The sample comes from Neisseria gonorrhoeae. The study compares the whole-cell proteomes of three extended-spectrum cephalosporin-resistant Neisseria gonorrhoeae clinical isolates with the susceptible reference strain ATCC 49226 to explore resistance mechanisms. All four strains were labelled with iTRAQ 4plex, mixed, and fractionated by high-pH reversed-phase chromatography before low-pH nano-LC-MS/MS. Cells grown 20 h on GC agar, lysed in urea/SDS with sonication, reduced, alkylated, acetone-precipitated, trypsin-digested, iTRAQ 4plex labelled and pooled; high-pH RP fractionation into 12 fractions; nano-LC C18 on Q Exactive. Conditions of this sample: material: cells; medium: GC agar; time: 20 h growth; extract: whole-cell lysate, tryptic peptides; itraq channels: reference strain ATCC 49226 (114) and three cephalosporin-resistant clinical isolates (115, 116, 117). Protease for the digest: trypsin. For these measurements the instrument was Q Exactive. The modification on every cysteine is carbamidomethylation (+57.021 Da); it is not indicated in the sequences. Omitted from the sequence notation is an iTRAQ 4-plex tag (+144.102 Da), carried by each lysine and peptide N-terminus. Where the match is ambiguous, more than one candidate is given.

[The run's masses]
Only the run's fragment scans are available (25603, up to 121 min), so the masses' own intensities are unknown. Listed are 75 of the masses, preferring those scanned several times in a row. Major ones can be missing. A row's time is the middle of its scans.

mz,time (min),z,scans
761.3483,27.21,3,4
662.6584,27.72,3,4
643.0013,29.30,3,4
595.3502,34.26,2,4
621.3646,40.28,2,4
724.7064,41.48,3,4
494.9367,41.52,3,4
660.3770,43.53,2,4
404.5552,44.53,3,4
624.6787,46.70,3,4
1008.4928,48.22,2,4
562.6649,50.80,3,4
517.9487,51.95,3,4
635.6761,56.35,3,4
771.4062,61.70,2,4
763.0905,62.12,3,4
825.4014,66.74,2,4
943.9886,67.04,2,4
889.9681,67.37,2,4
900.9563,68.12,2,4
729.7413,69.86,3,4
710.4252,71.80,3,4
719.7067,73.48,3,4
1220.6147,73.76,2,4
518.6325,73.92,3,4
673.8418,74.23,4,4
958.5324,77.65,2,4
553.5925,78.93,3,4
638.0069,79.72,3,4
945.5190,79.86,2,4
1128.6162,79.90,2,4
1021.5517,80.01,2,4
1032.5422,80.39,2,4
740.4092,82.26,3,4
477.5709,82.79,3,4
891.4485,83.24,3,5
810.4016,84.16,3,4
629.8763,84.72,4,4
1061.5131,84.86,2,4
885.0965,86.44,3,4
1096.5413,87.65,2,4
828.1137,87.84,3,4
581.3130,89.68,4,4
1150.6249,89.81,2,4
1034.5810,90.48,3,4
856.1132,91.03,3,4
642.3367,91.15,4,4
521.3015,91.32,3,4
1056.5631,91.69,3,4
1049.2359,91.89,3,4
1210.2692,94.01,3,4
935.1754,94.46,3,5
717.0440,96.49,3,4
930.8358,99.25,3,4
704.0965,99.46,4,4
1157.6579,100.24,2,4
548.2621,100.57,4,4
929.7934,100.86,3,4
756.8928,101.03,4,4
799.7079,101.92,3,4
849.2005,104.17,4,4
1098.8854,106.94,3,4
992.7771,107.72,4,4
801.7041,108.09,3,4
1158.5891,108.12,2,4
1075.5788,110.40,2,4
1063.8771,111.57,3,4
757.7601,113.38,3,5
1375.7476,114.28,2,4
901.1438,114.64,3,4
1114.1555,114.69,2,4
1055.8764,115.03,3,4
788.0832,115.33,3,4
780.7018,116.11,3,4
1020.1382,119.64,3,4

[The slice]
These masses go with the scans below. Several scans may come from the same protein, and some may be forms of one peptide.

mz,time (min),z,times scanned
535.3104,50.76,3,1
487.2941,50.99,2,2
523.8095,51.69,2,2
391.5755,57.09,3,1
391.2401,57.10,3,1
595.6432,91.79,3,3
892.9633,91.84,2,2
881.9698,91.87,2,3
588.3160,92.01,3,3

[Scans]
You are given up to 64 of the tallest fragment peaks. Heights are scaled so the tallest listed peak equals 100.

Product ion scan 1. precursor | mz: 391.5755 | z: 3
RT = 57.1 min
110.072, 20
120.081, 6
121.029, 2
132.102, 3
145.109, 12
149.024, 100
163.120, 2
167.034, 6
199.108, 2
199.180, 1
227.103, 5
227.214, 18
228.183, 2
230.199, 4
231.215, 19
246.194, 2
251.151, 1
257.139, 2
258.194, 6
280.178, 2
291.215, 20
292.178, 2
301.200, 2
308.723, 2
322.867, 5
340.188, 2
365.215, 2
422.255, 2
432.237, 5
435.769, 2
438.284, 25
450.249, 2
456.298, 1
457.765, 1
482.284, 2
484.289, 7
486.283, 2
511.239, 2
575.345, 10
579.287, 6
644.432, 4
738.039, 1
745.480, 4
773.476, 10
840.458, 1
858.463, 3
Possible identities: {"IPELHFK at M+1": "98%"}
Protein: Ribosome-binding factor A (rbfA, Q5F8W6)
Matched peaks: y2+ 438.284; imm(H) 110.072; y1+ 291.215; whole tag 145.109; y3+ 575.345; b3+ 484.289; b1+ 258.194; imm(F) 120.081; a1+ 230.199; internal PEL 340.188; a3+ 456.298; y6++ 457.765

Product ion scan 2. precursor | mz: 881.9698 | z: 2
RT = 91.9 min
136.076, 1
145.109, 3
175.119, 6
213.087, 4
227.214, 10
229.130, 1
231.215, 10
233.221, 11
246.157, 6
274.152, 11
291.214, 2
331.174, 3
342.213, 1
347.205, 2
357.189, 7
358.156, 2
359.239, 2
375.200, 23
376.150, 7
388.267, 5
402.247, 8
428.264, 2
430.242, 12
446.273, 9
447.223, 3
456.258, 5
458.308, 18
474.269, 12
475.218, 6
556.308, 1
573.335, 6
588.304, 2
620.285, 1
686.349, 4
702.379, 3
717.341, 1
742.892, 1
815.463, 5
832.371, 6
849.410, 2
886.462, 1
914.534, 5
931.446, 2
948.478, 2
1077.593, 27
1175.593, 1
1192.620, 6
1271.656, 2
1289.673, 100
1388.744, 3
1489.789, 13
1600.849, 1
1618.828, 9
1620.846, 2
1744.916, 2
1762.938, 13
Possible identities: {"ETVPDYVIEDVLAR": "99%"}
Protein: Plasmid stable inheritance protein (pemK, A0A1D3FQI9)
Matched peaks: y11+ 1289.673; y9+ 1077.593; b2+ 375.200; y4+ 458.308; y13+ 1489.789; precursor+ 1762.938; b3+ 474.269; b1+ 274.152; a3+ 446.273; b2-H2O+ 357.189; internal PDY 376.150; y2+ 246.157; y5+ 573.335; internal VPDY 475.218; y10+ 1192.620; y1+ 175.119; y7+ 815.463; b3-H2O+ 456.258; y8+ 914.534; internal PD 213.087; b5+ 686.349; whole tag 145.109; y12+ 1388.744; y6+ 702.379; y10-NH3++ 588.304; a2+ 347.205; b7+ 948.478; b6+ 849.410; y11-H2O+ 1271.656; y3+ 359.239; y10-NH3+ 1175.593; y2-NH3+ 229.130; y5-NH3+ 556.308; y3-NH3+ 342.213; internal PDYVIE 717.341; imm(Y) 136.076

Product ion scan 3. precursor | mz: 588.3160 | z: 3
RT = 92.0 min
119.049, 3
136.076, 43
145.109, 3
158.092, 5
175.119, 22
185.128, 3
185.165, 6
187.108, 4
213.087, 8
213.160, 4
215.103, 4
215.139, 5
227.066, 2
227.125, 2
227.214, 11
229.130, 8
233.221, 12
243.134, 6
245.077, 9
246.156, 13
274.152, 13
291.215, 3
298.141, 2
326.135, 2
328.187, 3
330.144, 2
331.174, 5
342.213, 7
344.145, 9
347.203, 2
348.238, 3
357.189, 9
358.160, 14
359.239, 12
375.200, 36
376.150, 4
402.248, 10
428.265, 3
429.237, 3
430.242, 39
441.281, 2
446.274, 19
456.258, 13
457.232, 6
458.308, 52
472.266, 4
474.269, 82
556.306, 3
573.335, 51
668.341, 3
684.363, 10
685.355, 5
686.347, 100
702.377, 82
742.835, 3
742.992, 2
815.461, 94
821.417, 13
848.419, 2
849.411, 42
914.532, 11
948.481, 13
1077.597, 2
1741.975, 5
The same neutral mass as scan 2, at another charge and at about the same time. The peaks in common include scan 2's y2+, y3+, y4+, y5+, y6+, y7+, y8+ and y9+.
Possible identities: {"ETVPDYVIEDVLAR": "99%"}
Protein: Plasmid stable inheritance protein (pemK, A0A1D3FQI9)
Matched peaks: b5+ 686.347; y7+ 815.461; y6+ 702.377; b3+ 474.269; y4+ 458.308; y5+ 573.335; imm(Y) 136.076; b6+ 849.411; b2+ 375.200; y1+ 175.119; a3+ 446.274; internal IED 358.160; b7+ 948.481; a6+ 821.417; y2+ 246.156; b3-H2O+ 456.258; b1+ 274.152; y3+ 359.239; y8+ 914.532; y6-H2O+ 684.363; internal EDV 344.145; b2-H2O+ 357.189; internal ED 245.077; y2-NH3+ 229.130; internal PD 213.087; y3-NH3+ 342.213; internal IE 243.134; internal VIED 457.232; internal VI-CO 185.165; internal IE-CO 215.139; y1-NH3+ 158.092; y6-NH3+ 685.355; internal PDY 376.150; internal VI 213.160; internal DV 215.103; internal DV-CO 187.108; whole tag 145.109; internal DVL 328.187; y5-NH3+ 556.306; b5-H2O+ 668.341; internal LA 185.128; internal EDV-H2O 326.135; internal ED-H2O 227.066; a2+ 347.203; y9+ 1077.597; y4-NH3+ 441.281

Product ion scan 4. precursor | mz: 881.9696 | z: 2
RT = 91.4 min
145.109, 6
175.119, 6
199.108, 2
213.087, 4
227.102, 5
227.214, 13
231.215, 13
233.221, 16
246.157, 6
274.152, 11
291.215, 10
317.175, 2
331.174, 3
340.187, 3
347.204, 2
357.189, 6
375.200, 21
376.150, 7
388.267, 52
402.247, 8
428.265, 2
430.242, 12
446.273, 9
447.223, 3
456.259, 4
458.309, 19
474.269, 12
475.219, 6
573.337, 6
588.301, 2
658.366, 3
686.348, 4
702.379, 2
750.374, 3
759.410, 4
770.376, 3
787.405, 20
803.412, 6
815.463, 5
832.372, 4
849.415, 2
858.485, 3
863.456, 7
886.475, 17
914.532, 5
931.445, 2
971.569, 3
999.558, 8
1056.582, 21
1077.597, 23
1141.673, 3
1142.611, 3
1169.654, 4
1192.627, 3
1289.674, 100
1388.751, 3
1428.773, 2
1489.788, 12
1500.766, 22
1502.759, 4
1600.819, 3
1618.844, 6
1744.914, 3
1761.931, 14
Same precursor as scan 2. Recurring here: scan 2's y6+, y7+, y8+, y9+, y10+, y11+, y12+ and y13+.
Possible identities: {"ETVPDYVIEDVLAR": "99%"}
Protein: Plasmid stable inheritance protein (pemK, A0A1D3FQI9)
Matched peaks: y11+ 1289.674; y9+ 1077.597; b2+ 375.200; y4+ 458.309; y13+ 1489.788; b3+ 474.269; b1+ 274.152; a3+ 446.273; internal PDY 376.150; whole tag 145.109; internal VPDY 475.219; b2-H2O+ 357.189; y2+ 246.157; y1+ 175.119; y5+ 573.337; y8+ 914.532; y7+ 815.463; b5+ 686.348; internal PD 213.087; b3-H2O+ 456.259; y12+ 1388.751; y10+ 1192.627; a2+ 347.204; y6+ 702.379; y10-NH3++ 588.301; b6+ 849.415
Probable second peptide in the scan: DRLEEVIGLSEDPELWNDPK, 3+, precursor 881.45. Ions: y1+ 291.215; y2+ 388.267; b4+ 658.366; b5+ 787.405; b6+ 886.475; b7+ 999.558; b8+ 1056.582; b12+ 1500.766

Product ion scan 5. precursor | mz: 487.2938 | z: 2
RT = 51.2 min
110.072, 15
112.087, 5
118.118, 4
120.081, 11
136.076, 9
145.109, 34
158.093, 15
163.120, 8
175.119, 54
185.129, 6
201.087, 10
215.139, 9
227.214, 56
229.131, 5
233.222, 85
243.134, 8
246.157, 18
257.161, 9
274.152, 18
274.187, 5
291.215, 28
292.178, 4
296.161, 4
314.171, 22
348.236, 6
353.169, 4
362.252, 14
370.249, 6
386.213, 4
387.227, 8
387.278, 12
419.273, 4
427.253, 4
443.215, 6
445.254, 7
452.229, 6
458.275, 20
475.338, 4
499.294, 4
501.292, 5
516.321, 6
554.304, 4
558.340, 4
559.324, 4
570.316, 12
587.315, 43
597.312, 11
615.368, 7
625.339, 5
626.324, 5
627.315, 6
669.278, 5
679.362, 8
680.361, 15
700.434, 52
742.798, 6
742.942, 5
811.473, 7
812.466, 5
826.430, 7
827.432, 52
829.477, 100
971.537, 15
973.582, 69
Possible identities: {"ELAELVR": "99%"}
Protein: Ribosome-binding factor A (rbfA, Q5F8W6)
Matched peaks: precursor+ 973.582; y1+ 175.119; y6+ 700.434; b4+ 587.315; whole tag 145.109; internal LAE 314.171; b3+ 458.275; b1+ 274.152; a1+ 246.157; y1-NH3+ 158.093; y3+ 387.278; y5-NH3+ 570.316; y2-NH3+ 257.161; y4+ 516.321; y3-NH3+ 370.249; y2+ 274.187; imm(R-NH3) 112.087; a4+ 559.324; y4-NH3+ 499.294; internal LAE-H2O 296.161; internal LAEL 427.253

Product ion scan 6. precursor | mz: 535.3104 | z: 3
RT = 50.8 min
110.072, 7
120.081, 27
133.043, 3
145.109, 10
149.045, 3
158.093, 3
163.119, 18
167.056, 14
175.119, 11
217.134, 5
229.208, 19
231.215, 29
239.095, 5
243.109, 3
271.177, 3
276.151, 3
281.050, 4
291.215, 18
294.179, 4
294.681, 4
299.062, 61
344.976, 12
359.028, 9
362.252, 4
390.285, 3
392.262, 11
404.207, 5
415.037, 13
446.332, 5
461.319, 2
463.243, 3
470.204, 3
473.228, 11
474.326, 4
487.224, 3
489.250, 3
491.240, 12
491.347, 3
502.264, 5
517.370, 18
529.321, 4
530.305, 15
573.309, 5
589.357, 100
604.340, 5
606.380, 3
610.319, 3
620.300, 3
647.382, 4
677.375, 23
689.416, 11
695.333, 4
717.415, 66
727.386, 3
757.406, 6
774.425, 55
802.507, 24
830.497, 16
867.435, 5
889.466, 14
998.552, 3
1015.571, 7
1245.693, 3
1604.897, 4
Possible identities: {"GKDQLPFGNAIR": "99%"}
Protein: 2-nitropropane dioxygenase (E8M63_08220, A0A1D3GE68)
Matched peaks: b3+ 589.357; b4+ 717.415; y7+ 774.425; imm(F) 120.081; a5+ 802.507; y6+ 677.375; b5+ 830.497; y5+ 530.305; a4+ 689.416; y1+ 175.119; whole tag 145.109; y9+ 1015.571; y7-NH3+ 757.406; a2+ 446.332; b2+ 474.326; internal GNA 243.109; b9+ 1245.693; y1-NH3+ 158.093; y2-NH3+ 271.177; y9-NH3+ 998.552

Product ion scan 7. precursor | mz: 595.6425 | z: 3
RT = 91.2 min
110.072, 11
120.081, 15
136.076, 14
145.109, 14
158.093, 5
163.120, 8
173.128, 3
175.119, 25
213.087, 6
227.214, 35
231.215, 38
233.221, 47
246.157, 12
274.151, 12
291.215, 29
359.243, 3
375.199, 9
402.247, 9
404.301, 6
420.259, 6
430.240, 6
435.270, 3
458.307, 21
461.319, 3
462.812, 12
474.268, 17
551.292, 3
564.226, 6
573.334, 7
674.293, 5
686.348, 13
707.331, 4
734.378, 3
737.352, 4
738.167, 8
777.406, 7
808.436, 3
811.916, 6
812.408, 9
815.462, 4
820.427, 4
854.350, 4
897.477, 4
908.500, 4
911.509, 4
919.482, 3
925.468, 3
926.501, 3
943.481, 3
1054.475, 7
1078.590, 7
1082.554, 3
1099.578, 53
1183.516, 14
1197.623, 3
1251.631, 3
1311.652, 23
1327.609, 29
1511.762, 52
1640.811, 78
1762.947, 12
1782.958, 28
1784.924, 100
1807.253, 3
Possible identities: unassigned

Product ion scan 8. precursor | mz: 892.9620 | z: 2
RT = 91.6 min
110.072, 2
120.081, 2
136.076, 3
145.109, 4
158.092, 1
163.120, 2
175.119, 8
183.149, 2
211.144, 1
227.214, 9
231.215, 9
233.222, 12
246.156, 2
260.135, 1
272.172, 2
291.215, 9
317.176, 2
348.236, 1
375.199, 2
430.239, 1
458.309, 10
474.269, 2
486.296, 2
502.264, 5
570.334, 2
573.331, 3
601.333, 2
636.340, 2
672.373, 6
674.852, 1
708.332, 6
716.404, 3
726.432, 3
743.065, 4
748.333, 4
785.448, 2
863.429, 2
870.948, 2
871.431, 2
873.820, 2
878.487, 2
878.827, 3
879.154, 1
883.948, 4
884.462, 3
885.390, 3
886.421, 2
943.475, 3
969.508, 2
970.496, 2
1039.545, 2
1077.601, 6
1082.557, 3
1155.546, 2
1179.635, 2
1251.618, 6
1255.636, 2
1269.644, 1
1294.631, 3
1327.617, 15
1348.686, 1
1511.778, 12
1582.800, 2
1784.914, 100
Compared with scan 3, this peptide measures about 21.98 Da heavier. Recurring here: scan 3's b2+, b3+, y1+, y2+, y4+, y5+ and y9+. Moved by the same mass: scan 3's b5+ to 708.332.
Possible identities: {"ETVPDYVIEDVLAR with a sodium ion in place of a proton (+21.982 Da); the site is not settled": "90%"}
Protein: Plasmid stable inheritance protein (pemK, A0A1D3FQI9)
Matched peaks: precursor+ 1784.914; b10+ 1327.617; y13+ 1511.778; y4+ 458.309; y1+ 175.119; b5+ 708.332; y9+ 1077.601; whole tag 145.109; imm(Y) 136.076; y11-NH3+ 1294.631; y5+ 573.331; b2+ 375.199; y2+ 246.156; b3+ 474.269; y1-NH3+ 158.092

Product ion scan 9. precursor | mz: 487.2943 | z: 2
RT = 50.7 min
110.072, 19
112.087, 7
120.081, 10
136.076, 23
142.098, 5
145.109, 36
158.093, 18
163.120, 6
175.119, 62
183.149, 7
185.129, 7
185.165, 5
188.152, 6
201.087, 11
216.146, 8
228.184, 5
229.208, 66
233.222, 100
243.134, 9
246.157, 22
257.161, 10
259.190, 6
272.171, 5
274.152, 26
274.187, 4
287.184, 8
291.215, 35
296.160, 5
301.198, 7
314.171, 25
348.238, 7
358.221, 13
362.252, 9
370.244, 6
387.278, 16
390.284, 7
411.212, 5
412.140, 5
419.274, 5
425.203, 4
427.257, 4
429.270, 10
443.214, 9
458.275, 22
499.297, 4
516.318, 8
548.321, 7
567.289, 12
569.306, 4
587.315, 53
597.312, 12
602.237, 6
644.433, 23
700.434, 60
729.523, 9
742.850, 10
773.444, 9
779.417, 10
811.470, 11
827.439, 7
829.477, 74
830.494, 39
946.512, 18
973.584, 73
The same precursor as scan 5. Recurring here: scan 5's b1+, b3+, b4+, y1+, y2+, y3+, y4+ and y6+.
Possible identities: {"ELAELVR": "99%"}
Protein: Ribosome-binding factor A (rbfA, Q5F8W6)
Matched peaks: precursor+ 973.584; y1+ 175.119; y6+ 700.434; b4+ 587.315; whole tag 145.109; b1+ 274.152; internal LAE 314.171; b3+ 458.275; a1+ 246.157; y1-NH3+ 158.093; y3+ 387.278; y2-NH3+ 257.161; y4+ 516.318; imm(R-NH3) 112.087; y3-NH3+ 370.244; internal LAE-H2O 296.160; y2+ 274.187; internal LAEL 427.257; b4-H2O+ 569.306

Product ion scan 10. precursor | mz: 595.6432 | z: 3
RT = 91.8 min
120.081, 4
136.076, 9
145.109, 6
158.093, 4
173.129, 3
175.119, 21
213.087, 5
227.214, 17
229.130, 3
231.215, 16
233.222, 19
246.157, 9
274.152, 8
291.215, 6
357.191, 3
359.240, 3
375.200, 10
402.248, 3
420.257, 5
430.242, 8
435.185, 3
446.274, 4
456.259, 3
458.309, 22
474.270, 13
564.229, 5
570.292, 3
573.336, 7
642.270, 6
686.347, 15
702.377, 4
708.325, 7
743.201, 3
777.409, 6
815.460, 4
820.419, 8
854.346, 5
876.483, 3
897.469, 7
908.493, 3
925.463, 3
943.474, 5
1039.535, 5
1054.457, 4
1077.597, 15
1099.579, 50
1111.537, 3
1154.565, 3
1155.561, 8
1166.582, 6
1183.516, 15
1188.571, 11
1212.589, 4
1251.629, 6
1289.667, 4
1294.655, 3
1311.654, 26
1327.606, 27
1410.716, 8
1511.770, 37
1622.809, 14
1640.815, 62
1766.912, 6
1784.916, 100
Same neutral mass as scan 8, at another charge and at about the same time. Recurring here: that scan's b5+, b10+, y1+, y2+, y4+, y5+, y9+ and y13+.
Possible identities: {"ETVPDYVIEDVLAR plus a sodium ion in place of a proton (+21.982 Da), site not determined": "90%"}
Protein: Plasmid stable inheritance protein (pemK, A0A1D3FQI9)
Matched peaks: precursor+ 1784.916; y13+ 1511.770; b10+ 1327.606; y11+ 1311.654; y4+ 458.309; y1+ 175.119; y9+ 1077.597; b3+ 474.270; b2+ 375.200; imm(Y) 136.076; y2+ 246.157; b1+ 274.152; y12+ 1410.716; y5+ 573.336; b5+ 708.325; whole tag 145.109; y6+ 702.377; a3+ 446.274; b9+ 1212.589; y1-NH3+ 158.093; y7+ 815.460; internal TVPD(na) 435.185; y2-NH3+ 229.130; y3+ 359.240; b3-H2O+ 456.259; b2-H2O+ 357.191

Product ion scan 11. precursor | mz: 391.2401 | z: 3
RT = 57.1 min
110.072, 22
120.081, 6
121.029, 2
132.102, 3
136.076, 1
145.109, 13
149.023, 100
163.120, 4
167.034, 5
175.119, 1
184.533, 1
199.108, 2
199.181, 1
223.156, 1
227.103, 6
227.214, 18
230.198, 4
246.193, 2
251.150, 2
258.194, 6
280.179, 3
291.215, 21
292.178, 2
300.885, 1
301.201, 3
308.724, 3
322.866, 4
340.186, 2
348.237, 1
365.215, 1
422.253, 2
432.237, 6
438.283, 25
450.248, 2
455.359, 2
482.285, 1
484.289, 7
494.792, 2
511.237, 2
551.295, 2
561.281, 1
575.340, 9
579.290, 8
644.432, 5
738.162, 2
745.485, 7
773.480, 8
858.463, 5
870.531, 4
Possible identities: {"IPELHFK": "99%"}
Protein: Ribosome-binding factor A (rbfA, Q5F8W6)
Matched peaks: y2+ 438.283; imm(H) 110.072; y1+ 291.215; whole tag 145.109; y3+ 575.340; b3+ 484.289; b1+ 258.194; imm(F) 120.081; a1+ 230.198; internal PEL 340.186

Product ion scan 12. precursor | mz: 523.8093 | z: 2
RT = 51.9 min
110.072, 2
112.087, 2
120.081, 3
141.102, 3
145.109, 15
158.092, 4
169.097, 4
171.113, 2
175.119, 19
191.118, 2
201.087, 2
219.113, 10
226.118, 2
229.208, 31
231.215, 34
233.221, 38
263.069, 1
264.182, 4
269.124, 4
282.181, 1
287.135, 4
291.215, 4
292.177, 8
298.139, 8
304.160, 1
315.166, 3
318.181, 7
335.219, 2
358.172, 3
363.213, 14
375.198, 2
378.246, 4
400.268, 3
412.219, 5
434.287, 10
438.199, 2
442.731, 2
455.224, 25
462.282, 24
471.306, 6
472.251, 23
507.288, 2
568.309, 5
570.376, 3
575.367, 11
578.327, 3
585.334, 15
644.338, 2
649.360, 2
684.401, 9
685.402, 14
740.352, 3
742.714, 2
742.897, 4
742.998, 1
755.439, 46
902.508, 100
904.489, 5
Possible identities: {"FAVLPAER": "99%"}
Protein: LgtE (lex1_1, A0AB74E8Q1)
Matched peaks: y7+ 755.439; y4-NH3+ 455.224; b3+ 462.282; y4+ 472.251; y1+ 175.119; whole tag 145.109; y5+ 585.334; b2+ 363.213; b4+ 575.367; a3+ 434.287; y6+ 684.401; b1+ 292.177; internal PAE 298.139; y5-NH3+ 568.309; internal PA 169.097; y2-NH3+ 287.135; a1+ 264.182; y1-NH3+ 158.092; y3-NH3+ 358.172; imm(F) 120.081; internal PA-CO 141.102; internal AE 201.087; internal AV 171.113; a2+ 335.219; imm(R-NH3) 112.087; y3+ 375.198; y2+ 304.160; internal LPA 282.181

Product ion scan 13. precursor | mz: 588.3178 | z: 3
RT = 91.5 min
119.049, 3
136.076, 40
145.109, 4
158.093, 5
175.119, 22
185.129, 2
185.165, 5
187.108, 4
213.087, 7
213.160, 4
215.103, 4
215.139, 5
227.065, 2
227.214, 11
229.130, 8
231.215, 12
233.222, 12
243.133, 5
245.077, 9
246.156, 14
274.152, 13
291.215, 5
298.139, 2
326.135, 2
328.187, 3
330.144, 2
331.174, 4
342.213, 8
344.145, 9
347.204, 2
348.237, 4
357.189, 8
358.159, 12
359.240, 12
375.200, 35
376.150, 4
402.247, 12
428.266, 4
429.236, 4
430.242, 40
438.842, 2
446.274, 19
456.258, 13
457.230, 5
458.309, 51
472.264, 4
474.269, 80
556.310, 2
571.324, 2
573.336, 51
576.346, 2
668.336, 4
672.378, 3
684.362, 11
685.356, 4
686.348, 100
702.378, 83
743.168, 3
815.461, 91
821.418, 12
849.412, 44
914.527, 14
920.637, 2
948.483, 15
Same precursor as scan 3. Recurring here: that scan's y1+, y2+, y3+, y4+, y5+, y6+, y7+ and y8+.
Possible identities: {"ETVPDYVIEDVLAR": "99%"}
Protein: Plasmid stable inheritance protein (pemK, A0A1D3FQI9)
Matched peaks: b5+ 686.348; y7+ 815.461; y6+ 702.378; b3+ 474.269; y4+ 458.309; y5+ 573.336; b6+ 849.412; imm(Y) 136.076; b2+ 375.200; y1+ 175.119; a3+ 446.274; b7+ 948.483; y8+ 914.527; y2+ 246.156; b1+ 274.152; b3-H2O+ 456.258; internal IED 358.159; a6+ 821.418; y3+ 359.240; y6-H2O+ 684.362; internal EDV 344.145; internal ED 245.077; y2-NH3+ 229.130; b2-H2O+ 357.189; y3-NH3+ 342.213; internal PD 213.087; internal IE-CO 215.139; internal IE 243.133; internal VI-CO 185.165; internal VIED 457.230; y1-NH3+ 158.093; whole tag 145.109; internal DV-CO 187.108; internal PDY 376.150; internal DV 215.103; b5-H2O+ 668.336; internal VI 213.160; y6-NH3+ 685.356; internal DVL 328.187; y5-NH3+ 556.310; internal LA 185.129; b4+ 571.324; internal EDV-H2O 326.135; a2+ 347.204; internal ED-H2O 227.065

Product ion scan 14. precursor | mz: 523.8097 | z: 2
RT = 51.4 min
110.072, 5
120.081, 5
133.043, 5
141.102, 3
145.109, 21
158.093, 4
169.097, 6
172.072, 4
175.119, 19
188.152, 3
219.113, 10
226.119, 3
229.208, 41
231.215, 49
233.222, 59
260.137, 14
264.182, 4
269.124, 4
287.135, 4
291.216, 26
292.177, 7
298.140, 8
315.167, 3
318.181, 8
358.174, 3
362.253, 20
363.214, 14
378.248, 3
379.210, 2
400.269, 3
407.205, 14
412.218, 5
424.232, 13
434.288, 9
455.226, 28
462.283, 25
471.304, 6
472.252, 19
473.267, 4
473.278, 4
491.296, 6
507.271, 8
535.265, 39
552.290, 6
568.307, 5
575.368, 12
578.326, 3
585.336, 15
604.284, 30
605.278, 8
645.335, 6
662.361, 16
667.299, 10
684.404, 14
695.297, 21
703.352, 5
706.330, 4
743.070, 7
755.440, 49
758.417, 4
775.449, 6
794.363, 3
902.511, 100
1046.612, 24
The same precursor as scan 12. Recurring here: scan 12's b2+, b3+, b4+, y1+, y4+, y5+, y6+ and y7+.
Possible identities: {"FAVLPAER": "99%"}
Protein: LgtE (lex1_1, A0AB74E8Q1)
Matched peaks: y7+ 755.440; y4-NH3+ 455.226; b3+ 462.283; precursor+ 1046.612; whole tag 145.109; y1+ 175.119; y4+ 472.252; y5+ 585.336; y6+ 684.404; b2+ 363.214; b4+ 575.368; a3+ 434.288; internal PAE 298.140; b1+ 292.177; y5-NH3+ 568.307; imm(F) 120.081; a1+ 264.182; y1-NH3+ 158.093; y2-NH3+ 287.135; y3-NH3+ 358.174
Probable second peptide in the scan: DFQCVIGNEAK, 3+, precursor 523.61. Ions: y1+ 291.216; y2+ 362.253; b2+ 407.205; y3+ 491.296; b3+ 535.265; y5+ 662.361; b4+ 695.297; b5+ 794.363

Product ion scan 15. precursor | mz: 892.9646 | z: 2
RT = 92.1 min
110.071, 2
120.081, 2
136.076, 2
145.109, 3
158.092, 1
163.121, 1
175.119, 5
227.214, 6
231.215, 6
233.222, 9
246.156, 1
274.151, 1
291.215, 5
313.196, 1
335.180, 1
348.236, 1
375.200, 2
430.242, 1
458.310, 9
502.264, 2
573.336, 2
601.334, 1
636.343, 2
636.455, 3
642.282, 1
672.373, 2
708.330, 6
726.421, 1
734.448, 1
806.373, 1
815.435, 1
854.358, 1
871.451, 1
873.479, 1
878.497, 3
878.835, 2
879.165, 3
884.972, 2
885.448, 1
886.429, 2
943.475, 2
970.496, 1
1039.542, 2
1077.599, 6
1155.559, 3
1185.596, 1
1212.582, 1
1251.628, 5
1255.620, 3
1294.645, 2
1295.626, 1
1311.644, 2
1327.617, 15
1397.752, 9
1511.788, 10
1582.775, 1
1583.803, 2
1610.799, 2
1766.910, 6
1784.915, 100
The same precursor as scan 8. The peaks in common include that scan's b5+, b10+, y1+, y2+, y4+, y5+, y9+ and y13+.
Possible identities: {"ETVPDYVIEDVLAR and a sodium ion in place of a proton (+21.982 Da), position not fixed by the fragments": "90%"}
Protein: Plasmid stable inheritance protein (pemK, A0A1D3FQI9)
Matched peaks: precursor+ 1784.915; b10+ 1327.617; y13+ 1511.788; y4+ 458.310; y9+ 1077.599; b5+ 708.330; y1+ 175.119; whole tag 145.109; imm(Y) 136.076; y11+ 1311.644; b13+ 1610.799; b2+ 375.200; y11-NH3+ 1294.645; y5+ 573.336; b1+ 274.151; y2+ 246.156; y1-NH3+ 158.092; b9+ 1212.582

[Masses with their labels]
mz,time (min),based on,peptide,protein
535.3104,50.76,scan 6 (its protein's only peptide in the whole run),GKDQLPFGNAIR,2-nitropropane dioxygenase (A0A1D3GE68) (rests on one peptide)
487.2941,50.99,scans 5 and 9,ELAELVR,rbfA
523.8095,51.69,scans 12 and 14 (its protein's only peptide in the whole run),FAVLPAER,LgtE (A0AB74E8Q1) (rests on one peptide)
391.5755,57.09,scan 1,IPELHFK at M+1,rbfA
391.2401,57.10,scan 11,IPELHFK,rbfA
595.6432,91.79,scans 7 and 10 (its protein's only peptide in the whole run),"ETVPDYVIEDVLAR and a sodium ion in place of a proton (+21.982 Da), position not fixed by the fragments",pemK (rests on one peptide)
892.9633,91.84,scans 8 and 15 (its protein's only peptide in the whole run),ETVPDYVIEDVLAR + a sodium ion in place of a proton (+21.982 Da) (site open),pemK (rests on one peptide)
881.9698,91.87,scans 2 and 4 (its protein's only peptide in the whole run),ETVPDYVIEDVLAR,pemK (rests on one peptide)
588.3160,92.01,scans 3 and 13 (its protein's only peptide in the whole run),ETVPDYVIEDVLAR,pemK (rests on one peptide)

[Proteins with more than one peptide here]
- Scans 1, 5, 9 and 11: 2 peptides of Ribosome-binding factor A (rbfA, Q5F8W6). These scans cover residues 21-27 and 91-97 of its 123 residues.